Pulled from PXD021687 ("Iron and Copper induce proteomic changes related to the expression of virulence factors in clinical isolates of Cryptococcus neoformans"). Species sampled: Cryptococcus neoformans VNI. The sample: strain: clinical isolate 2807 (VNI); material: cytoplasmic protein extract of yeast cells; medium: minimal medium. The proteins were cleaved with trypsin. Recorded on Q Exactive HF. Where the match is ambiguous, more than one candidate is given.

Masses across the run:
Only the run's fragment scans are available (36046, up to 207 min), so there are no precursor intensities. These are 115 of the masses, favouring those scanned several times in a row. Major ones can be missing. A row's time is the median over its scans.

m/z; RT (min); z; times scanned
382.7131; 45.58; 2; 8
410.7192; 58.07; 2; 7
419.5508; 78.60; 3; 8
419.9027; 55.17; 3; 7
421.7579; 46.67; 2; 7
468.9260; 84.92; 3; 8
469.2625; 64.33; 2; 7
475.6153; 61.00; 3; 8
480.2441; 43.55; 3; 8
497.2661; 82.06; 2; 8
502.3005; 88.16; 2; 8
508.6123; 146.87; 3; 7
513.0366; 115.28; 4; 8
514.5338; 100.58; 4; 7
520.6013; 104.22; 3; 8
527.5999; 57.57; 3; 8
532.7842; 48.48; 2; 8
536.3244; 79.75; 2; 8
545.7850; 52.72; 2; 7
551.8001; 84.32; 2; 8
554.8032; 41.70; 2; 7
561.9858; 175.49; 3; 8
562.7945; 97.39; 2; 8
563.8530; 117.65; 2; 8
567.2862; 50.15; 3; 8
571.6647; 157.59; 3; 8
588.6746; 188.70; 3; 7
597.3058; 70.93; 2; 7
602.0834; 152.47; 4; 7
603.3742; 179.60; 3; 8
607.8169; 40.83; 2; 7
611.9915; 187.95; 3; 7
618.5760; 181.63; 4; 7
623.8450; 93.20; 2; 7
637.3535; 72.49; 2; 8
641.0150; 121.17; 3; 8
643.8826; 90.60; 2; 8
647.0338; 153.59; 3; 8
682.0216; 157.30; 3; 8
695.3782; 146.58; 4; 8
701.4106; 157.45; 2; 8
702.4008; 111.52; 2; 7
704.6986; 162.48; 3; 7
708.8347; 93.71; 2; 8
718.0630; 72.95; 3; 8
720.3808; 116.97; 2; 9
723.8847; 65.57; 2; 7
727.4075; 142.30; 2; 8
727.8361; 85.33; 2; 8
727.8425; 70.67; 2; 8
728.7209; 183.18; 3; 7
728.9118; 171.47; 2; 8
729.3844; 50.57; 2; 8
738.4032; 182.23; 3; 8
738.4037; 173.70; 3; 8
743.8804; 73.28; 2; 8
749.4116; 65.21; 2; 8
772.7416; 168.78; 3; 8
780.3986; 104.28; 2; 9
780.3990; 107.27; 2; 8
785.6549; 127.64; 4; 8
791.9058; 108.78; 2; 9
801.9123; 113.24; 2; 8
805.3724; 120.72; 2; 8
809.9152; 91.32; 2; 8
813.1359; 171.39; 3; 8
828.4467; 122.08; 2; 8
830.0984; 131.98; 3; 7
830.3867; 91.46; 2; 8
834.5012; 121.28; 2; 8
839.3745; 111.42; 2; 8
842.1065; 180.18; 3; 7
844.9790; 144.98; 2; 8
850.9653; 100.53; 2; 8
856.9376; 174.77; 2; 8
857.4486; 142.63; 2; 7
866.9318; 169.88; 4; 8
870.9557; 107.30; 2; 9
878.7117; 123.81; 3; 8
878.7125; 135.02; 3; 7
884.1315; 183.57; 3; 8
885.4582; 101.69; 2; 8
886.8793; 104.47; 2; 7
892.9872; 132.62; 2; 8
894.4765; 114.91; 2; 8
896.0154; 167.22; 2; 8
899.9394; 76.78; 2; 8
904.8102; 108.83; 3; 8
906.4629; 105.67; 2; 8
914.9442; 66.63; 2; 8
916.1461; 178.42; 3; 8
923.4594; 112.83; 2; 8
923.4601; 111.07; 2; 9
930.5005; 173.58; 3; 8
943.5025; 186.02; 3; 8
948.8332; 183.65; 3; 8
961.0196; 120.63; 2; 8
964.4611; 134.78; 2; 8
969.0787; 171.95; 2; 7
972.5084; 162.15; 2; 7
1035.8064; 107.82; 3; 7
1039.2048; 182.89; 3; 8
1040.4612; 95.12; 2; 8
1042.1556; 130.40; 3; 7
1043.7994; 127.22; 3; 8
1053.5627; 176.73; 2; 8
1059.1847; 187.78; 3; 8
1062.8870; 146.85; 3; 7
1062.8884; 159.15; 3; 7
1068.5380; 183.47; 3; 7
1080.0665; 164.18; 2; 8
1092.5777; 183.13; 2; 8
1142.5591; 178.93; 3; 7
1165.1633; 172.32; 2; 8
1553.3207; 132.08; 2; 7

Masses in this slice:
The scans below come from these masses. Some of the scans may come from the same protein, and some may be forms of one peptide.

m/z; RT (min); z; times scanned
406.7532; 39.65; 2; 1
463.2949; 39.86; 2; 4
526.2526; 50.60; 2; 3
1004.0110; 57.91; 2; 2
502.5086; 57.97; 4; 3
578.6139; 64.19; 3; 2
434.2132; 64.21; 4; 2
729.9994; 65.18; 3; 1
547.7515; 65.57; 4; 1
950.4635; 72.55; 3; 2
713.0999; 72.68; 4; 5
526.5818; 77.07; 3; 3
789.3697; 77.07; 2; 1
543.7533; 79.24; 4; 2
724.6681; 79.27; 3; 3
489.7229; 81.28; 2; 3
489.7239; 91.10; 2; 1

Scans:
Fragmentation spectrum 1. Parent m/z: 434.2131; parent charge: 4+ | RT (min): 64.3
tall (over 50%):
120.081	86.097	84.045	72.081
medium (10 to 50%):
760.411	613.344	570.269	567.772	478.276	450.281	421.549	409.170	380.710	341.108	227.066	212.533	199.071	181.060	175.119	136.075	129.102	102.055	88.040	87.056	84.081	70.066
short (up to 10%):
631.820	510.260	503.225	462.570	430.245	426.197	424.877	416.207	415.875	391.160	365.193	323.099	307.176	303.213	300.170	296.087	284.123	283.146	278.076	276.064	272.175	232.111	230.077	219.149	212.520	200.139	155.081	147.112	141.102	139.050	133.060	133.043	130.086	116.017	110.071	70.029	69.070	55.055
Sequence: EDNIKDC[+57.0215]VFYFKR
Estimated confidence: confident
Source protein: Fructose-bisphosphate aldolase (CNAG_06770, J9VI18)
Peak identities:
| m/z | ion |
|---|---|
| 72.081 | Imm-V |
| 84.045 | Imm-E-H2O |
| 84.081 | Imm-K-NH3 |
| 86.097 | Imm-L/I |
| 87.056 | Imm-N |
| 88.040 | Imm-D |
| 102.055 | a1 |
| 120.081 | Imm-F |
| 133.043 | Imm-C(cam) |
| 136.075 | Imm-Y |
| 175.119 | y1 |
| 227.066 | b2-H2O |
| 230.077 | internal DN |
| 276.064 | internal DC[+57.0215] |
| 303.213 | y2 |
| 307.176 | y4++ |
| 341.108 | b3-H2O |
| 380.710 | y5++ |
| 421.549 | y9+++ |
| 430.245 | y6++ |
| 450.281 | y3 |
| 503.225 | internal KDC[+57.0215]V |
| 510.260 | y7++ |
| 567.772 | y8++ |
| 613.344 | y4 |
| 631.820 | y9++ |
| 760.411 | y5 |

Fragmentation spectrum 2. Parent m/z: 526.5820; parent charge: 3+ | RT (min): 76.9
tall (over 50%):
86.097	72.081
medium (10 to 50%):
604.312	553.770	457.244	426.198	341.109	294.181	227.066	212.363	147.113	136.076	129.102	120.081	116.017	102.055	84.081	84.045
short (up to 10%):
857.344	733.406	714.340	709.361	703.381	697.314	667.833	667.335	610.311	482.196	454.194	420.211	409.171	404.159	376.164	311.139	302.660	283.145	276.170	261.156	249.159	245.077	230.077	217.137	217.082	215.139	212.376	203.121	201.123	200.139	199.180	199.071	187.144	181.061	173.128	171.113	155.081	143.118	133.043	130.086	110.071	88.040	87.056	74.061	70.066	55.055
Relative to scan 1, this peptide measures about 156.10 Da lighter. Shifted by that mass, divided by the ion's charge: that scan's y2 to 147.113 (y1 here), y3 to 294.181 (y2 here), y4 to 457.244 (y3 here), y5 to 604.312 (y4 here), y5++ to 302.660 (y4++ here).
Sequence: EDNIKDC[+57.0215]VFYFK
Estimated confidence: confident
Source protein: Fructose-bisphosphate aldolase (CNAG_06770, J9VI18)
Peak identities:
| m/z | ion |
|---|---|
| 72.081 | Imm-V |
| 74.061 | y1++ |
| 84.045 | Imm-E-H2O |
| 84.081 | Imm-K-NH3 |
| 86.097 | Imm-L/I |
| 87.056 | Imm-N |
| 88.040 | Imm-D |
| 102.055 | a1 |
| 120.081 | Imm-F |
| 129.102 | y1-H2O |
| 130.086 | y1-NH3 |
| 133.043 | Imm-C(cam) |
| 136.076 | Imm-Y |
| 147.113 | y1 |
| 217.082 | a2 |
| 227.066 | b2-H2O |
| 230.077 | internal DN |
| 245.077 | b2 |
| 276.170 | y2-H2O |
| 283.145 | internal FY-CO |
| 294.181 | y2 |
| 302.660 | y4++ |
| 311.139 | internal FY |
| 341.109 | b3-H2O |
| 404.159 | internal KDC[+57.0215] |
| 454.194 | b4-H2O |
| 457.244 | y3 |
| 553.770 | y8++ |
| 604.312 | y4 |
| 610.311 | y9++ |
| 667.335 | y10++ |
| 667.833 | y10++ iso1 |
| 697.314 | b6-H2O |
| 703.381 | y5 |
| 857.344 | b7-H2O |

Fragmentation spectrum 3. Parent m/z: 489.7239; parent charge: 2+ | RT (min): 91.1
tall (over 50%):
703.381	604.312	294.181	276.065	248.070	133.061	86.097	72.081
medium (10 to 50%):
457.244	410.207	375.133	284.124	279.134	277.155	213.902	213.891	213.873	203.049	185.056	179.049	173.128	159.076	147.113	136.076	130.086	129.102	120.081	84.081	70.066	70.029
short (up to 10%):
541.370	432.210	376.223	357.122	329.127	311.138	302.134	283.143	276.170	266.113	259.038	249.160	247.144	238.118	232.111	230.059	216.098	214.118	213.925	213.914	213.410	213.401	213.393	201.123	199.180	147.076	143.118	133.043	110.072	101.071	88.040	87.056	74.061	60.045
Against scan 2, the neutral mass is about 599.29 Da lighter. Shared peaks include scan 2's y1, y2, y3, y4 and y5.
Sequence: DC[+57.0215]VFYFK
Estimated confidence: confident
Source protein: Fructose-bisphosphate aldolase (CNAG_06770, J9VI18)
Peak identities:
| m/z | ion |
|---|---|
| 72.081 | Imm-V |
| 84.081 | Imm-K-NH3 |
| 88.040 | a1 |
| 120.081 | Imm-F |
| 129.102 | y1-H2O |
| 130.086 | y1-NH3 |
| 133.043 | Imm-C(cam) |
| 136.076 | Imm-Y |
| 147.113 | y1 |
| 247.144 | internal VF |
| 248.070 | a2 |
| 276.065 | b2 |
| 276.170 | y2-H2O |
| 277.155 | y2-NH3 |
| 283.143 | internal FY-CO |
| 294.181 | y2 |
| 311.138 | internal FY |
| 357.122 | b3-H2O |
| 375.133 | b3 |
| 410.207 | internal VFY |
| 432.210 | y6++ |
| 457.244 | y3 |
| 604.312 | y4 |
| 703.381 | y5 |

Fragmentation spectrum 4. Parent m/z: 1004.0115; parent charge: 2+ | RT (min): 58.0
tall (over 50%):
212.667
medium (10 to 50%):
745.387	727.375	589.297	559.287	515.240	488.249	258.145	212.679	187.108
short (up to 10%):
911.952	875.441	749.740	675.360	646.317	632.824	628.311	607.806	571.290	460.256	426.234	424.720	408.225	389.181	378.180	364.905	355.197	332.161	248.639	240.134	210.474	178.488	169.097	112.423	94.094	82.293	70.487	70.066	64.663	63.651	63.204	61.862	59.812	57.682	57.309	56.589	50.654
Sequence: SVAPAYGVPVVLHSDHC[+57.0215]AK
Estimated confidence: confident
Source protein: Fructose-bisphosphate aldolase (CNAG_06770, J9VI18)
Peak identities:
| m/z | ion |
|---|---|
| 70.066 | Imm-P |
| 169.097 | b2-H2O |
| 187.108 | b2 |
| 240.134 | b3-H2O |
| 258.145 | b3 |
| 332.161 | internal PAY |
| 355.197 | b4 |
| 378.180 | y3 |
| 389.181 | internal PAYG |
| 408.225 | b5-H2O |
| 426.234 | b5 |
| 488.249 | internal PAYGV |
| 515.240 | y4 |
| 571.290 | b6-H2O |
| 589.297 | b6 |
| 628.311 | b7-H2O |
| 646.317 | b7 |
| 727.375 | b8-H2O |
| 745.387 | b8 |
| 875.441 | y16++ |

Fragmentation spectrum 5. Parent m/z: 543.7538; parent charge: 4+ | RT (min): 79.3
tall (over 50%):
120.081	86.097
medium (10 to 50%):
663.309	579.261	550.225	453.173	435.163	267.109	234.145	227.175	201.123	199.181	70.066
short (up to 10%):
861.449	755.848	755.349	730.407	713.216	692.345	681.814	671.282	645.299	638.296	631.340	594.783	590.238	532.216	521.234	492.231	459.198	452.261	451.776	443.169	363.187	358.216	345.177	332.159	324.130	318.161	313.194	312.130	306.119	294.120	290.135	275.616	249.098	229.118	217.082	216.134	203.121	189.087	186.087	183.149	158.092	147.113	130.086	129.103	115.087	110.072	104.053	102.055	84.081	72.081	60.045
Sequence: EHGEPLFSSHMLDLSEESK
Estimated confidence: confident
Source protein: Fructose-bisphosphate aldolase (CNAG_06770, J9VI18)
Peak identities:
| m/z | ion |
|---|---|
| 60.045 | Imm-S |
| 70.066 | Imm-P |
| 84.081 | Imm-K-NH3 |
| 86.097 | Imm-L/I |
| 102.055 | a1 |
| 104.053 | Imm-M |
| 110.072 | Imm-H |
| 120.081 | Imm-F |
| 129.103 | y1-H2O |
| 130.086 | y1-NH3 |
| 147.113 | y1 |
| 189.087 | internal SE-CO |
| 201.123 | internal LS |
| 216.134 | y2-H2O |
| 217.082 | internal SE |
| 229.118 | internal LD |
| 234.145 | y2 |
| 249.098 | b2-H2O |
| 267.109 | b2 |
| 275.616 | b5++ |
| 290.135 | y5++ |
| 294.120 | internal SSH-H2O |
| 306.119 | b3-H2O |
| 312.130 | internal SSH |
| 324.130 | b3 |
| 332.159 | b6++ |
| 345.177 | y3-H2O |
| 363.187 | y3 |
| 435.163 | b4-H2O |
| 443.169 | internal SSHM |
| 453.173 | b4 |
| 459.198 | internal FSSH |
| 492.231 | y4 |
| 532.216 | b5-H2O |
| 550.225 | b5 |
| 579.261 | y5 |
| 594.783 | y10++ |
| 638.296 | y11++ |
| 645.299 | b6-H2O |
| 663.309 | b6 |
| 681.814 | y12++ |
| 692.345 | y6 |
| 755.349 | y13++ |
| 755.848 | y13++ iso1 |

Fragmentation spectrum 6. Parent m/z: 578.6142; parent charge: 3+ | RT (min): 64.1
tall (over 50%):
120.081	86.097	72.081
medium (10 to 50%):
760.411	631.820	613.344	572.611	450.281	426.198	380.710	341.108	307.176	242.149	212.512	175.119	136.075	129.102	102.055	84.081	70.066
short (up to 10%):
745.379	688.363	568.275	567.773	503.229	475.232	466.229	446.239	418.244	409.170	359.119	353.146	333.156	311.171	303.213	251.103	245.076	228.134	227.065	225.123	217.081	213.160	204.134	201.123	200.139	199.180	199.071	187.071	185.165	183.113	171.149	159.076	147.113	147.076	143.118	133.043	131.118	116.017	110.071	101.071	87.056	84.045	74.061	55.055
Same neutral mass as scan 1, in a different charge state and at about the same time. Recurring here: that scan's y2, y3, y4, y4++, y5, y5++, y8++ and y9++.
Sequence: EDNIKDC[+57.0215]VFYFKR
Estimated confidence: confident
Source protein: Fructose-bisphosphate aldolase (CNAG_06770, J9VI18)
Peak identities:
| m/z | ion |
|---|---|
| 72.081 | Imm-V |
| 84.045 | Imm-E-H2O |
| 84.081 | Imm-K-NH3 |
| 86.097 | Imm-L/I |
| 87.056 | Imm-N |
| 102.055 | a1 |
| 120.081 | Imm-F |
| 133.043 | Imm-C(cam) |
| 136.075 | Imm-Y |
| 175.119 | y1 |
| 200.139 | internal NI-CO |
| 217.081 | a2 |
| 227.065 | b2-H2O |
| 228.134 | internal NI |
| 245.076 | b2 |
| 303.213 | y2 |
| 307.176 | y4++ |
| 341.108 | b3-H2O |
| 359.119 | b3 |
| 380.710 | y5++ |
| 450.281 | y3 |
| 503.229 | internal KDC[+57.0215]V |
| 567.773 | y8++ |
| 568.275 | y8++ iso1 |
| 572.611 | prec-H2O+++ |
| 613.344 | y4 |
| 631.820 | y9++ |
| 688.363 | y10++ |
| 745.379 | y11++ |
| 760.411 | y5 |

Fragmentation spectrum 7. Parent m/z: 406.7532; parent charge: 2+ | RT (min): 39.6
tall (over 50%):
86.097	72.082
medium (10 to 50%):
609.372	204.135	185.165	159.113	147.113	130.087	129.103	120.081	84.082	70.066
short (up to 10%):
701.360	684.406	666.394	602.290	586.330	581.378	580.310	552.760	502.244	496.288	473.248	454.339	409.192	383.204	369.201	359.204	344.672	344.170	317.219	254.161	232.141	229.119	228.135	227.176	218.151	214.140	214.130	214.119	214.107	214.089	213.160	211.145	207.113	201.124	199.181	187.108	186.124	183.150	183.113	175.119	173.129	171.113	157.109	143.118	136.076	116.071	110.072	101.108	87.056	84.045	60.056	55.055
Sequence: RPELLGK
Estimated confidence: probable
Source protein: Fructose-bisphosphate aldolase (CNAG_06770, J9VI18)
Peak identities:
| m/z | ion |
|---|---|
| 70.066 | Imm-P |
| 84.045 | Imm-E-H2O |
| 84.082 | Imm-K-NH3 |
| 86.097 | Imm-L/I |
| 101.108 | Imm-K |
| 129.103 | y1-H2O |
| 130.087 | y1-NH3 |
| 147.113 | y1 |
| 186.124 | y2-H2O |
| 187.108 | y2-NH3 |
| 204.135 | y2 |
| 254.161 | b2 |
| 317.219 | y3 |
| 383.204 | b3 |
| 496.288 | b4 |
| 581.378 | a5 |
| 609.372 | b5 |
| 666.394 | b6 |

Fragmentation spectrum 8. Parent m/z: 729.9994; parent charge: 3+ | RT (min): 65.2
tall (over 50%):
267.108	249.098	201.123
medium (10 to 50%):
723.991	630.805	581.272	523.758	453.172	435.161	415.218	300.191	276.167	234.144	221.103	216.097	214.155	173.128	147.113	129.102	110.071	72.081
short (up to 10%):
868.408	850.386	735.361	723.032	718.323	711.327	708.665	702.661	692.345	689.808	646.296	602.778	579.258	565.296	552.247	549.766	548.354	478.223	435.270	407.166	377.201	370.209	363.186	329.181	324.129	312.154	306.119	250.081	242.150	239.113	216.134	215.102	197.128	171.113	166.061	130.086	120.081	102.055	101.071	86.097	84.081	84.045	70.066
Relative to scan 5, the neutral mass is about 15.99 Da heavier. Recurring here: that scan's b2, b3, b4, y1, y2, y3, y5 and y6. Moved by the same mass, divided by the ion's charge: that scan's y10++ to 602.778, y11++ to 646.296, y12++ to 689.808.
Sequence: EHGEPLFSSHM[+15.9949]LDLSEESK
Estimated confidence: confident
Source protein: Fructose-bisphosphate aldolase (CNAG_06770, J9VI18)
Peak identities:
| m/z | ion |
|---|---|
| 70.066 | Imm-P |
| 84.045 | Imm-E-H2O |
| 84.081 | Imm-K-NH3 |
| 86.097 | Imm-L/I |
| 102.055 | a1 |
| 110.071 | Imm-H |
| 120.081 | Imm-F |
| 129.102 | y1-H2O |
| 130.086 | y1-NH3 |
| 147.113 | y1 |
| 216.134 | y2-H2O |
| 234.144 | y2 |
| 239.113 | a2 |
| 249.098 | b2-H2O |
| 267.108 | b2 |
| 306.119 | b3-H2O |
| 324.129 | b3 |
| 363.186 | y3 |
| 435.161 | b4-H2O |
| 453.172 | b4 |
| 552.247 | b10-H2O++ |
| 579.258 | y5 |
| 602.778 | y10++ |
| 646.296 | y11++ |
| 689.808 | y12++ |
| 692.345 | y6 |
| 708.665 | prec-CH4SO+++ |
| 723.991 | prec-H2O+++ |
| 868.408 | y15++ |
Likely interfering peptide: TVVDPVDGSLSDTR (2+, m/z 730.86): b2 201.123, y2 276.167, b3 300.191, b4 415.218, y4 478.223, y7 735.361, y8 850.386

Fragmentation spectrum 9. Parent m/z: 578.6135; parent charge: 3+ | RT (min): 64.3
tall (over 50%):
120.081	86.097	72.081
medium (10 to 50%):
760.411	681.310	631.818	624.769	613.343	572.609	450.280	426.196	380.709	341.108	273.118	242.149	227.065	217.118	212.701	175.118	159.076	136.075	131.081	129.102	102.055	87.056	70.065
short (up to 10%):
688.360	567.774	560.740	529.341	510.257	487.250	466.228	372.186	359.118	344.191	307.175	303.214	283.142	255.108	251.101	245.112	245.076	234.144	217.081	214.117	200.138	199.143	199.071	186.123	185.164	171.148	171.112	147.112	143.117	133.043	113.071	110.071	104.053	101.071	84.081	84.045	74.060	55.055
Same precursor as scan 6 and at about the same time. The peaks in common include that scan's y3, y4, y4++, y5, y5++, y8++, y9++ and y10++.
Sequence: EDNIKDC[+57.0215]VFYFKR
Estimated confidence: confident
Source protein: Fructose-bisphosphate aldolase (CNAG_06770, J9VI18)
Peak identities:
| m/z | ion |
|---|---|
| 72.081 | Imm-V |
| 84.045 | Imm-E-H2O |
| 84.081 | Imm-K-NH3 |
| 86.097 | Imm-L/I |
| 87.056 | Imm-N |
| 102.055 | a1 |
| 120.081 | Imm-F |
| 133.043 | Imm-C(cam) |
| 136.075 | Imm-Y |
| 175.118 | y1 |
| 217.081 | a2 |
| 227.065 | b2-H2O |
| 245.076 | b2 |
| 303.214 | y2 |
| 307.175 | y4++ |
| 341.108 | b3-H2O |
| 359.118 | b3 |
| 380.709 | y5++ |
| 450.280 | y3 |
| 510.257 | y7++ |
| 567.774 | y8++ |
| 572.609 | prec-H2O+++ |
| 613.343 | y4 |
| 631.818 | y9++ |
| 688.360 | y10++ |
| 760.411 | y5 |

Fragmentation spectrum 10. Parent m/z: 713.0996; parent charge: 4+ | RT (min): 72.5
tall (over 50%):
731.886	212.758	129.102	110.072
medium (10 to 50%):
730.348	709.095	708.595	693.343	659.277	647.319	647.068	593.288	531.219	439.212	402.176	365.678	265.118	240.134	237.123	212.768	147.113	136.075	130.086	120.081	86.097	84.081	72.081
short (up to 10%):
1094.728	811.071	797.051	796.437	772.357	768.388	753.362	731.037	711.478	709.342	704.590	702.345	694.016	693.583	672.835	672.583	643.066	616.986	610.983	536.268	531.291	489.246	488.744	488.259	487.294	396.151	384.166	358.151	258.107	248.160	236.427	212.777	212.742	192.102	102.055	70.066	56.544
Sequence: YTHEQIGGDEEKPLYLVFHGGSGSTK
Estimated confidence: confident
Source protein: Fructose-bisphosphate aldolase (CNAG_06770, J9VI18)
Peak identities:
| m/z | ion |
|---|---|
| 70.066 | Imm-P |
| 72.081 | Imm-V |
| 84.081 | Imm-K-NH3 |
| 86.097 | Imm-L/I |
| 102.055 | Imm-E |
| 110.072 | Imm-H |
| 120.081 | Imm-F |
| 129.102 | y1-H2O |
| 130.086 | y1-NH3 |
| 136.075 | Imm-Y |
| 147.113 | y1 |
| 237.123 | a2 |
| 248.160 | y2 |
| 258.107 | internal EQ |
| 265.118 | b2 |
| 365.678 | y8++ |
| 384.166 | b3-H2O |
| 402.176 | b3 |
| 439.212 | y9++ |
| 487.294 | internal PLYL |
| 488.259 | y14+++ |
| 488.744 | y10++ |
| 489.246 | y10++ iso1 |
| 531.219 | b4 |
| 536.268 | y6 |
| 593.288 | y7 |
| 616.986 | y17+++ |
| 647.068 | y24++++ |
| 647.319 | y24++++ iso1 |
| 659.277 | b5 |
| 693.343 | y20+++ |
| 708.595 | prec-H2O++++ |
| 730.348 | y8 |
| 731.037 | y21+++ |
| 731.886 | y14++ |
| 772.357 | b6 |

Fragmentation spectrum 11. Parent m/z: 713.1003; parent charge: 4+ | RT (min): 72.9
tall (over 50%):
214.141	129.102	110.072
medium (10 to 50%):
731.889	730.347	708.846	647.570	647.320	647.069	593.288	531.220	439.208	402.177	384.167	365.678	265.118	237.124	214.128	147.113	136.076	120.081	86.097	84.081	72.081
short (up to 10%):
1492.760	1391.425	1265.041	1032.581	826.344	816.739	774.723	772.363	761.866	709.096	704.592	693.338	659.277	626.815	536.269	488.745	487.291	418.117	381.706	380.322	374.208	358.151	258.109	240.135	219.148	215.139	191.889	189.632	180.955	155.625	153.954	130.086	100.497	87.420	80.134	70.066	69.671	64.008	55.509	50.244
The same precursor as scan 10 and at about the same time. Recurring here: scan 10's y7, y8, y8++, y9++, y10++, y14++, y20+++ and y24++++.
Sequence: YTHEQIGGDEEKPLYLVFHGGSGSTK
Estimated confidence: confident
Source protein: Fructose-bisphosphate aldolase (CNAG_06770, J9VI18)
Peak identities:
| m/z | ion |
|---|---|
| 70.066 | Imm-P |
| 72.081 | Imm-V |
| 84.081 | Imm-K-NH3 |
| 86.097 | Imm-L/I |
| 110.072 | Imm-H |
| 120.081 | Imm-F |
| 129.102 | y1-H2O |
| 130.086 | y1-NH3 |
| 136.076 | Imm-Y |
| 147.113 | y1 |
| 237.124 | a2 |
| 258.109 | internal EQ |
| 265.118 | b2 |
| 365.678 | y8++ |
| 374.208 | internal PLY |
| 384.167 | b3-H2O |
| 402.177 | b3 |
| 439.208 | y9++ |
| 487.291 | internal PLYL |
| 488.745 | y10++ |
| 531.220 | b4 |
| 536.269 | y6 |
| 593.288 | y7 |
| 626.815 | y12++ |
| 647.069 | y24++++ |
| 647.320 | y24++++ iso1 |
| 647.570 | y24++++ iso2 |
| 659.277 | b5 |
| 693.338 | y20+++ |
| 708.846 | prec-NH3++++ |
| 709.096 | prec-NH3++++ iso1 |
| 730.347 | y8 |
| 731.889 | y14++ |
| 772.363 | b6 |
| 816.739 | y23+++ |

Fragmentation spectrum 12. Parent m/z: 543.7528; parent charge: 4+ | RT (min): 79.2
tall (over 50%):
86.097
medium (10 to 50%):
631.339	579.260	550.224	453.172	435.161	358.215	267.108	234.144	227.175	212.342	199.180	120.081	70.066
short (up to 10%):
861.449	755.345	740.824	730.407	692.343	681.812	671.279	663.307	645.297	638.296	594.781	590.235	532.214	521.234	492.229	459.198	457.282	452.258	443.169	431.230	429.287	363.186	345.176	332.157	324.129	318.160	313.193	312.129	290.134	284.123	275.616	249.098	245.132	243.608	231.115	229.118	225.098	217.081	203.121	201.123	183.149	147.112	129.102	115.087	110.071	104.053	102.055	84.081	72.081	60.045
Same precursor as scan 5 and at about the same time. Recurring here: that scan's y4, y5, y5++, y6, y10++, y11++, y12++ and y13++.
Sequence: EHGEPLFSSHMLDLSEESK
Estimated confidence: confident
Source protein: Fructose-bisphosphate aldolase (CNAG_06770, J9VI18)
Peak identities:
| m/z | ion |
|---|---|
| 60.045 | Imm-S |
| 70.066 | Imm-P |
| 84.081 | Imm-K-NH3 |
| 86.097 | Imm-L/I |
| 102.055 | a1 |
| 104.053 | Imm-M |
| 110.071 | Imm-H |
| 120.081 | Imm-F |
| 129.102 | y1-H2O |
| 147.112 | y1 |
| 201.123 | internal LS |
| 217.081 | internal SE |
| 225.098 | internal SH |
| 229.118 | internal LD |
| 234.144 | y2 |
| 245.132 | internal ML |
| 249.098 | b2-H2O |
| 267.108 | b2 |
| 275.616 | b5++ |
| 284.123 | internal GEP |
| 290.134 | y5++ |
| 312.129 | internal SSH |
| 324.129 | b3 |
| 332.157 | b6++ |
| 345.176 | y3-H2O |
| 358.215 | internal PLF |
| 363.186 | y3 |
| 435.161 | b4-H2O |
| 443.169 | internal SSHM |
| 453.172 | b4 |
| 459.198 | internal FSSH |
| 492.229 | y4 |
| 532.214 | b5-H2O |
| 550.224 | b5 |
| 579.260 | y5 |
| 594.781 | y10++ |
| 638.296 | y11++ |
| 645.297 | b6-H2O |
| 663.307 | b6 |
| 681.812 | y12++ |
| 692.343 | y6 |
| 740.824 | b13++ |
| 755.345 | y13++ |

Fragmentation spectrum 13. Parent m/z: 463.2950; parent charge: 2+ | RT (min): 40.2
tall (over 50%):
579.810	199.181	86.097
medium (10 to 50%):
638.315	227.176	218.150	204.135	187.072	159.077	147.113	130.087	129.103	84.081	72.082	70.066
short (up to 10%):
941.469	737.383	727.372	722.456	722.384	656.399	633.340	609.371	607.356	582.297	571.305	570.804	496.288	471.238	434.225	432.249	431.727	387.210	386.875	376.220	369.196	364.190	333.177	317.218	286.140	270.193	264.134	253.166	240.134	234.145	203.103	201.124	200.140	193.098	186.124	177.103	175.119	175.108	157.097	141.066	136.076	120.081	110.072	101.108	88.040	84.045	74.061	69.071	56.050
Relative to scan 7, the neutral mass is about 113.08 Da heavier. Shared peaks include that scan's y1, y2 and y3. Moved by the same mass: scan 7's b3 to 496.288 (b4 here), b4 to 609.371 (b5 here), b5 to 722.456 (b6 here).
Sequence: LRPELLGK
Estimated confidence: confident
Source protein: Fructose-bisphosphate aldolase (CNAG_06770, J9VI18)
Peak identities:
| m/z | ion |
|---|---|
| 70.066 | Imm-P |
| 84.045 | Imm-E-H2O |
| 84.081 | Imm-K-NH3 |
| 86.097 | Imm-L/I |
| 101.108 | Imm-K |
| 129.103 | y1-H2O |
| 130.087 | y1-NH3 |
| 147.113 | y1 |
| 186.124 | y2-H2O |
| 204.135 | y2 |
| 240.134 | b4-NH3++ |
| 253.166 | b2-NH3 |
| 270.193 | b2 |
| 317.218 | y3 |
| 496.288 | b4 |
| 609.371 | b5 |
| 656.399 | y6 |
| 722.456 | b6 |

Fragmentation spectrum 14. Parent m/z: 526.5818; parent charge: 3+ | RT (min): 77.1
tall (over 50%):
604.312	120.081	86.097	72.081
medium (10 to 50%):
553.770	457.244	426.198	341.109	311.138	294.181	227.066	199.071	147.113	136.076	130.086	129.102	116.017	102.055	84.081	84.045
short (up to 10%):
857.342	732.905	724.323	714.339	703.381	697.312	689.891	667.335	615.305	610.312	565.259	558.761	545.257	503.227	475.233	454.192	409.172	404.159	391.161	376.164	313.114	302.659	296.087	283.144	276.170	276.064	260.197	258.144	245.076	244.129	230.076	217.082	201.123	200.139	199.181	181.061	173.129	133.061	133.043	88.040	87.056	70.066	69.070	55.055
Same precursor as scan 2 and at about the same time. The peaks in common include scan 2's y2, y3, y4, y4++, y5, y8++, y9++ and y10++.
Sequence: EDNIKDC[+57.0215]VFYFK
Estimated confidence: confident
Source protein: Fructose-bisphosphate aldolase (CNAG_06770, J9VI18)
Peak identities:
| m/z | ion |
|---|---|
| 72.081 | Imm-V |
| 84.045 | Imm-E-H2O |
| 84.081 | Imm-K-NH3 |
| 86.097 | Imm-L/I |
| 87.056 | Imm-N |
| 88.040 | Imm-D |
| 102.055 | a1 |
| 120.081 | Imm-F |
| 129.102 | y1-H2O |
| 130.086 | y1-NH3 |
| 133.043 | Imm-C(cam) |
| 136.076 | Imm-Y |
| 147.113 | y1 |
| 217.082 | a2 |
| 227.066 | b2-H2O |
| 230.076 | internal DN |
| 244.129 | internal KD |
| 245.076 | b2 |
| 276.064 | internal DC[+57.0215] |
| 276.170 | y2-H2O |
| 283.144 | internal FY-CO |
| 294.181 | y2 |
| 302.659 | y4++ |
| 311.138 | internal FY |
| 341.109 | b3-H2O |
| 404.159 | internal KDC[+57.0215] |
| 454.192 | b4-H2O |
| 457.244 | y3 |
| 503.227 | internal KDC[+57.0215]V |
| 545.257 | y8-NH3++ |
| 553.770 | y8++ |
| 604.312 | y4 |
| 610.312 | y9++ |
| 667.335 | y10++ |
| 697.312 | b6-H2O |
| 703.381 | y5 |
| 857.342 | b7-H2O |

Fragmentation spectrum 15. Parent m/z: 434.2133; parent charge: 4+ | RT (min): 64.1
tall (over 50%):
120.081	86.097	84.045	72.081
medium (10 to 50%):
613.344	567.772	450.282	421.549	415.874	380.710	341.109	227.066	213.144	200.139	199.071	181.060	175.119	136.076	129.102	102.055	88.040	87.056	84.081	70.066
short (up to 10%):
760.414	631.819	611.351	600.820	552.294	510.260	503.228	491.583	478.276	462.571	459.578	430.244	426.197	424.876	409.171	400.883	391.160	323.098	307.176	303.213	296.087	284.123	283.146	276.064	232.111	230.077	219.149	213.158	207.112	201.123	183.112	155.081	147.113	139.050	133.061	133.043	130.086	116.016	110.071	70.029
Same precursor as scan 1 and at about the same time. Recurring here: that scan's y4++, y5, y5++, y6++, y7++, y8++, y9++ and y9+++.
Sequence: EDNIKDC[+57.0215]VFYFKR
Estimated confidence: confident
Source protein: Fructose-bisphosphate aldolase (CNAG_06770, J9VI18)
Peak identities:
| m/z | ion |
|---|---|
| 72.081 | Imm-V |
| 84.045 | Imm-E-H2O |
| 84.081 | Imm-K-NH3 |
| 86.097 | Imm-L/I |
| 87.056 | Imm-N |
| 88.040 | Imm-D |
| 102.055 | a1 |
| 120.081 | Imm-F |
| 133.043 | Imm-C(cam) |
| 136.076 | Imm-Y |
| 175.119 | y1 |
| 227.066 | b2-H2O |
| 230.077 | internal DN |
| 276.064 | internal DC[+57.0215] |
| 303.213 | y2 |
| 307.176 | y4++ |
| 341.109 | b3-H2O |
| 380.710 | y5++ |
| 421.549 | y9+++ |
| 430.244 | y6++ |
| 450.282 | y3 |
| 503.228 | internal KDC[+57.0215]V |
| 510.260 | y7++ |
| 567.772 | y8++ |
| 613.344 | y4 |
| 631.819 | y9++ |
| 760.414 | y5 |

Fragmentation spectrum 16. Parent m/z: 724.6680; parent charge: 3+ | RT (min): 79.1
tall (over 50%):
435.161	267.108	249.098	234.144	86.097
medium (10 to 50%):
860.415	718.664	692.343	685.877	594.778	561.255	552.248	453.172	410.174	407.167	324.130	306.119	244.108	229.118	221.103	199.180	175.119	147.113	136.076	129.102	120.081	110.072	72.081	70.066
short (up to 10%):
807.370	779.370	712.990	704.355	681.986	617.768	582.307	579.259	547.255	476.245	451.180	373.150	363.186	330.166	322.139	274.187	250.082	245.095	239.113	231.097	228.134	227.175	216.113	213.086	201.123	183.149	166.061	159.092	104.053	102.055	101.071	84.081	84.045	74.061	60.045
Same neutral mass as scan 12, in a different charge state and at about the same time. Recurring here: that scan's b3, b4, y1, y2, y3, y5, y6 and y10++.
Sequence: EHGEPLFSSHMLDLSEESK
Estimated confidence: confident
Source protein: Fructose-bisphosphate aldolase (CNAG_06770, J9VI18)
Peak identities:
| m/z | ion |
|---|---|
| 60.045 | Imm-S |
| 70.066 | Imm-P |
| 74.061 | y1++ |
| 84.045 | Imm-E-H2O |
| 84.081 | Imm-K-NH3 |
| 86.097 | Imm-L/I |
| 102.055 | a1 |
| 104.053 | Imm-M |
| 110.072 | Imm-H |
| 120.081 | Imm-F |
| 129.102 | y1-H2O |
| 147.113 | y1 |
| 201.123 | internal LS |
| 229.118 | internal LD |
| 234.144 | y2 |
| 239.113 | a2 |
| 249.098 | b2-H2O |
| 267.108 | b2 |
| 306.119 | b3-H2O |
| 322.139 | internal FSS |
| 324.130 | b3 |
| 330.166 | internal LSE |
| 363.186 | y3 |
| 435.161 | b4-H2O |
| 453.172 | b4 |
| 552.248 | b10-H2O++ |
| 561.255 | b10++ |
| 579.259 | y5 |
| 594.778 | y10++ |
| 617.768 | b11-H2O++ |
| 692.343 | y6 |
| 718.664 | prec-H2O+++ |
| 807.370 | y7 |
| 860.415 | y15++ |

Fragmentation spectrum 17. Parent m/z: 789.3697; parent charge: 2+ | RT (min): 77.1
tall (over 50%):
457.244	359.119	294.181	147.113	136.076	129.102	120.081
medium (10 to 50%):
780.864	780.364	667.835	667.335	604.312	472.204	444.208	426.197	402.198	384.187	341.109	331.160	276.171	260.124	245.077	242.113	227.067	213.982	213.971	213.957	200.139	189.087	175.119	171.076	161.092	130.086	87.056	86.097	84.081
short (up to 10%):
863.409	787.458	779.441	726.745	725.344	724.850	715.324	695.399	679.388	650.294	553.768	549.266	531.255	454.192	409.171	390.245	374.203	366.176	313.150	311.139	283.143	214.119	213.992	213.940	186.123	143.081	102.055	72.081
The same neutral mass as scan 2, at another charge and at about the same time. Recurring here: that scan's b2, y1, y2, y3, y4, y8++ and y10++.
Sequence: EDNIKDC[+57.0215]VFYFK
Estimated confidence: confident
Source protein: Fructose-bisphosphate aldolase (CNAG_06770, J9VI18)
Peak identities:
| m/z | ion |
|---|---|
| 72.081 | Imm-V |
| 84.081 | Imm-K-NH3 |
| 86.097 | Imm-L/I |
| 87.056 | Imm-N |
| 102.055 | a1 |
| 120.081 | Imm-F |
| 129.102 | y1-H2O |
| 130.086 | y1-NH3 |
| 136.076 | Imm-Y |
| 147.113 | y1 |
| 227.067 | b2-H2O |
| 245.077 | b2 |
| 276.171 | y2-H2O |
| 283.143 | internal FY-CO |
| 294.181 | y2 |
| 311.139 | internal FY |
| 341.109 | b3-H2O |
| 359.119 | b3 |
| 444.208 | a4 |
| 454.192 | b4-H2O |
| 457.244 | y3 |
| 472.204 | b4 |
| 553.768 | y8++ |
| 604.312 | y4 |
| 667.335 | y10++ |
| 667.835 | y10++ iso1 |
| 715.324 | b6 |
| 724.850 | y11++ |
| 780.364 | prec-H2O++ |
| 780.864 | prec-H2O++ iso1 |
| 863.409 | y6 |
Likely interfering peptide: STAAAFLEGKPNITLASSTISKR (3+, m/z 788.44): y1 175.119, b2 189.087, b3 260.124, b4 331.160, y3 390.245, b5 402.198, b6 549.266

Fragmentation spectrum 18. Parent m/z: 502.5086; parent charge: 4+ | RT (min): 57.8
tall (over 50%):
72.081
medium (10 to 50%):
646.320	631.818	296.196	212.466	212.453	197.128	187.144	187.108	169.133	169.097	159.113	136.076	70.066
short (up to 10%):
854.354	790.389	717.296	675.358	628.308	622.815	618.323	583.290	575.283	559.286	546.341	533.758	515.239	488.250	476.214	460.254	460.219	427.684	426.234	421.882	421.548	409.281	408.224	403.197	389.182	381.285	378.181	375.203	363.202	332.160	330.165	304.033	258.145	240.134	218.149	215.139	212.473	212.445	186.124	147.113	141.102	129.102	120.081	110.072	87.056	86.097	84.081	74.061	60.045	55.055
The same neutral mass as scan 4, at another charge and at about the same time. Shared peaks include scan 4's b2, b3, b5, b7, y3 and y4.
Sequence: SVAPAYGVPVVLHSDHC[+57.0215]AK
Estimated confidence: confident
Source protein: Fructose-bisphosphate aldolase (CNAG_06770, J9VI18)
Peak identities:
| m/z | ion |
|---|---|
| 60.045 | a1 |
| 70.066 | Imm-P |
| 72.081 | Imm-V |
| 74.061 | y1++ |
| 84.081 | Imm-K-NH3 |
| 86.097 | Imm-L/I |
| 110.072 | Imm-H |
| 129.102 | y1-H2O |
| 136.076 | Imm-Y |
| 147.113 | y1 |
| 159.113 | a2 |
| 169.097 | b2-H2O |
| 169.133 | internal VP-CO |
| 187.108 | b2 |
| 197.128 | internal VP |
| 218.149 | y2 |
| 240.134 | b3-H2O |
| 258.145 | b3 |
| 296.196 | internal VPV |
| 332.160 | internal PAY |
| 378.181 | y3 |
| 389.182 | internal PAYG |
| 403.197 | internal APAY |
| 408.224 | b5-H2O |
| 409.281 | internal PVVL |
| 421.548 | y11+++ |
| 426.234 | b5 |
| 427.684 | y7++ |
| 488.250 | internal PAYGV |
| 515.239 | y4 |
| 533.758 | y9++ |
| 546.341 | internal PVVLH |
| 583.290 | y10++ |
| 618.323 | a7 |
| 622.815 | y11-H2O++ |
| 628.308 | b7-H2O |
| 631.818 | y11++ |
| 646.320 | b7 |
| 717.296 | y6 |
| 854.354 | y7 |

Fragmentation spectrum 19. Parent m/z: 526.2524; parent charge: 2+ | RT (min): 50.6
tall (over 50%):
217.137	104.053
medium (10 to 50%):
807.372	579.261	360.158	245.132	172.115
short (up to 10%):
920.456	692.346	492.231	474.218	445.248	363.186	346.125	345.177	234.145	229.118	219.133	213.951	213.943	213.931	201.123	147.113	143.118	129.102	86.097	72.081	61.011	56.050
Compared with scan 12, this peptide measures about 1120.49 Da lighter. Recurring here: scan 12's y1, y2, y3, y4, y5 and y6.
Sequence: MLDLSEESK
Estimated confidence: confident
Source protein: Fructose-bisphosphate aldolase (CNAG_06770, J9VI18)
Peak identities:
| m/z | ion |
|---|---|
| 86.097 | Imm-L/I |
| 104.053 | Imm-M |
| 129.102 | y1-H2O |
| 147.113 | y1 |
| 201.123 | internal LS |
| 217.137 | a2 |
| 229.118 | internal LD |
| 234.145 | y2 |
| 245.132 | b2 |
| 345.177 | y3-H2O |
| 346.125 | internal SEE |
| 360.158 | b3 |
| 363.186 | y3 |
| 474.218 | y4-H2O |
| 492.231 | y4 |
| 579.261 | y5 |
| 692.346 | y6 |
| 807.372 | y7 |
| 920.456 | y8 |

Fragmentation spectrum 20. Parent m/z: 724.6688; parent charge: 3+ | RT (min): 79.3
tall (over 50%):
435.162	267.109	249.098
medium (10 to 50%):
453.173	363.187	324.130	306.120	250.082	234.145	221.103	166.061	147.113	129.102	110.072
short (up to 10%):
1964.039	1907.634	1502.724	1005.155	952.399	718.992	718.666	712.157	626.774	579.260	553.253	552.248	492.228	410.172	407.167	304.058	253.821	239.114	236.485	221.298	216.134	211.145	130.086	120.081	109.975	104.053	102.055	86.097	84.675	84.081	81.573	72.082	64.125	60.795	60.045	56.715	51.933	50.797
Same neutral mass as scan 5, at another charge and at about the same time. The peaks in common include that scan's b2, b3, b4, y1, y2, y3, y4 and y5.
Sequence: EHGEPLFSSHMLDLSEESK
Estimated confidence: confident
Source protein: Fructose-bisphosphate aldolase (CNAG_06770, J9VI18)
Peak identities:
| m/z | ion |
|---|---|
| 60.045 | Imm-S |
| 84.081 | Imm-K-NH3 |
| 86.097 | Imm-L/I |
| 102.055 | a1 |
| 104.053 | Imm-M |
| 110.072 | Imm-H |
| 120.081 | Imm-F |
| 129.102 | y1-H2O |
| 130.086 | y1-NH3 |
| 147.113 | y1 |
| 211.145 | internal PL |
| 216.134 | y2-H2O |
| 234.145 | y2 |
| 239.114 | a2 |
| 249.098 | b2-H2O |
| 267.109 | b2 |
| 306.120 | b3-H2O |
| 324.130 | b3 |
| 363.187 | y3 |
| 435.162 | b4-H2O |
| 453.173 | b4 |
| 492.228 | y4 |
| 552.248 | b10-H2O++ |
| 579.260 | y5 |
| 626.774 | b11++ |
| 718.666 | prec-H2O+++ |
| 718.992 | prec-NH3+++ |

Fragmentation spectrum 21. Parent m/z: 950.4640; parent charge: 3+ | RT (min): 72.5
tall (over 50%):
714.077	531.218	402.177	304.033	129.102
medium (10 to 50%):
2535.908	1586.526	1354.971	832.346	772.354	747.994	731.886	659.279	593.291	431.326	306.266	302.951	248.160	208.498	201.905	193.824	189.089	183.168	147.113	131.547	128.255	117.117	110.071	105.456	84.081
The same neutral mass as scan 10, in a different charge state and at about the same time. Recurring here: scan 10's b3, b4, b5, b6, y1, y2, y7 and y14++.
Sequence: YTHEQIGGDEEKPLYLVFHGGSGSTK
Estimated confidence: probable
Source protein: Fructose-bisphosphate aldolase (CNAG_06770, J9VI18)
Peak identities:
| m/z | ion |
|---|---|
| 84.081 | Imm-K-NH3 |
| 110.071 | Imm-H |
| 129.102 | y1-H2O |
| 147.113 | y1 |
| 248.160 | y2 |
| 402.177 | b3 |
| 531.218 | b4 |
| 593.291 | y7 |
| 659.279 | b5 |
| 731.886 | y14++ |
| 772.354 | b6 |

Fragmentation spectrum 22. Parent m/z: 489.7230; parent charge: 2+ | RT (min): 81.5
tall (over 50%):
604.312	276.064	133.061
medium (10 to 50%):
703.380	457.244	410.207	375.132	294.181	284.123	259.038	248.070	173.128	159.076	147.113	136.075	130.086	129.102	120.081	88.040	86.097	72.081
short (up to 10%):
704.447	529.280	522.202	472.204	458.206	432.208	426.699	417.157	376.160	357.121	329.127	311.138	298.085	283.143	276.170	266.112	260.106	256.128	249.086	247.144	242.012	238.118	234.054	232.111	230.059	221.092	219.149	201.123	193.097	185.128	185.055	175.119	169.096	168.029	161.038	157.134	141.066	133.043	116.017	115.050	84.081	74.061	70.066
The same precursor as scan 3, but 10 min earlier. Shared peaks include that scan's b2, b3, y1, y2, y3, y4, y5 and y6++.
Sequence: DC[+57.0215]VFYFK
Estimated confidence: confident
Source protein: Fructose-bisphosphate aldolase (CNAG_06770, J9VI18)
Peak identities:
| m/z | ion |
|---|---|
| 72.081 | Imm-V |
| 84.081 | Imm-K-NH3 |
| 88.040 | a1 |
| 120.081 | Imm-F |
| 129.102 | y1-H2O |
| 130.086 | y1-NH3 |
| 133.043 | Imm-C(cam) |
| 136.075 | Imm-Y |
| 147.113 | y1 |
| 219.149 | internal VF-CO |
| 232.111 | internal C[+57.0215]V-CO |
| 247.144 | internal VF |
| 248.070 | a2 |
| 260.106 | internal C[+57.0215]V |
| 276.064 | b2 |
| 276.170 | y2-H2O |
| 283.143 | internal FY-CO |
| 294.181 | y2 |
| 311.138 | internal FY |
| 357.121 | b3-H2O |
| 375.132 | b3 |
| 410.207 | internal VFY |
| 432.208 | y6++ |
| 457.244 | y3 |
| 458.206 | internal FYF |
| 522.202 | b4 |
| 604.312 | y4 |
| 703.380 | y5 |

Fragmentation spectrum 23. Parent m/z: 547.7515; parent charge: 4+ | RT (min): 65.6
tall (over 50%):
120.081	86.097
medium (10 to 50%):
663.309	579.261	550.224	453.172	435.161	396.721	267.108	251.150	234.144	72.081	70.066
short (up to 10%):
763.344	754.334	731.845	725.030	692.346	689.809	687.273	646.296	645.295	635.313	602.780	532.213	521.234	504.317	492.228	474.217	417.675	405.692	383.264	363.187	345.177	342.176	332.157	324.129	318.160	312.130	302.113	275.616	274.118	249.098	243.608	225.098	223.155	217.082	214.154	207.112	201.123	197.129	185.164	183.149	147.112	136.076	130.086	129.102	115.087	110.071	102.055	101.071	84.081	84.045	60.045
The same neutral mass as scan 8, in a different charge state and at about the same time. Shared peaks include scan 8's y1, y2, y3, y5, y6, y10++, y11++ and y12++.
Sequence: EHGEPLFSSHM[+15.9949]LDLSEESK
Estimated confidence: confident
Source protein: Fructose-bisphosphate aldolase (CNAG_06770, J9VI18)
Peak identities:
| m/z | ion |
|---|---|
| 60.045 | Imm-S |
| 70.066 | Imm-P |
| 84.045 | Imm-E-H2O |
| 84.081 | Imm-K-NH3 |
| 86.097 | Imm-L/I |
| 102.055 | a1 |
| 110.071 | Imm-H |
| 120.081 | Imm-F |
| 129.102 | y1-H2O |
| 130.086 | y1-NH3 |
| 147.112 | y1 |
| 201.123 | internal LS |
| 217.082 | internal SE |
| 225.098 | internal SH |
| 234.144 | y2 |
| 249.098 | b2-H2O |
| 267.108 | b2 |
| 275.616 | b5++ |
| 312.130 | internal SSH |
| 324.129 | b3 |
| 332.157 | b6++ |
| 345.177 | y3-H2O |
| 363.187 | y3 |
| 405.692 | b7++ |
| 435.161 | b4-H2O |
| 453.172 | b4 |
| 474.217 | y4-H2O |
| 492.228 | y4 |
| 532.213 | b5-H2O |
| 550.224 | b5 |
| 579.261 | y5 |
| 602.780 | y10++ |
| 635.313 | a6 |
| 645.295 | b6-H2O |
| 646.296 | y11++ |
| 663.309 | b6 |
| 689.809 | y12++ |
| 692.346 | y6 |
| 754.334 | y13-H2O++ |
| 763.344 | y13++ |

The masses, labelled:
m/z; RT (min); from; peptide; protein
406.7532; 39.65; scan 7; RPELLGK; Fructose-bisphosphate aldolase (J9VI18)
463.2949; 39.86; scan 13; LRPELLGK; Fructose-bisphosphate aldolase (J9VI18)
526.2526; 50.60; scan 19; MLDLSEESK; Fructose-bisphosphate aldolase (J9VI18)
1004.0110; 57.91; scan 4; SVAPAYGVPVVLHSDHC[+57.0215]AK; Fructose-bisphosphate aldolase (J9VI18)
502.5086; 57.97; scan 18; SVAPAYGVPVVLHSDHC[+57.0215]AK; Fructose-bisphosphate aldolase (J9VI18)
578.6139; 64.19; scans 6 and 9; EDNIKDC[+57.0215]VFYFKR; Fructose-bisphosphate aldolase (J9VI18)
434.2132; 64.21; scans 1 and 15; EDNIKDC[+57.0215]VFYFKR; Fructose-bisphosphate aldolase (J9VI18)
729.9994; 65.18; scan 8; EHGEPLFSSHM[+15.9949]LDLSEESK; Fructose-bisphosphate aldolase (J9VI18)
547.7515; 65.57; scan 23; EHGEPLFSSHM[+15.9949]LDLSEESK; Fructose-bisphosphate aldolase (J9VI18)
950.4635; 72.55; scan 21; YTHEQIGGDEEKPLYLVFHGGSGSTK; Fructose-bisphosphate aldolase (J9VI18)
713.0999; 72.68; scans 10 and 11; YTHEQIGGDEEKPLYLVFHGGSGSTK; Fructose-bisphosphate aldolase (J9VI18)
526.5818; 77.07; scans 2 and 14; EDNIKDC[+57.0215]VFYFK; Fructose-bisphosphate aldolase (J9VI18)
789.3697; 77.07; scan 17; EDNIKDC[+57.0215]VFYFK; Fructose-bisphosphate aldolase (J9VI18)
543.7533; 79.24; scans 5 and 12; EHGEPLFSSHMLDLSEESK; Fructose-bisphosphate aldolase (J9VI18)
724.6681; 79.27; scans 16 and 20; EHGEPLFSSHMLDLSEESK; Fructose-bisphosphate aldolase (J9VI18)
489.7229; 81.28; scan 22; DC[+57.0215]VFYFK; Fructose-bisphosphate aldolase (J9VI18)
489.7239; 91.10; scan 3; DC[+57.0215]VFYFK; Fructose-bisphosphate aldolase (J9VI18)

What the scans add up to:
- Scans 1, 2, 3, 4, 5, 6, 7, 8, 9, 10, 11, 12, 13, 14, 15, 16, 17, 18, 19, 20, 21, 22 and 23: 9 peptides of Fructose-bisphosphate aldolase (CNAG_06770, J9VI18). These scans cover residues 95-113, 132-163, 236-243 and 247-272 of its 359 residues.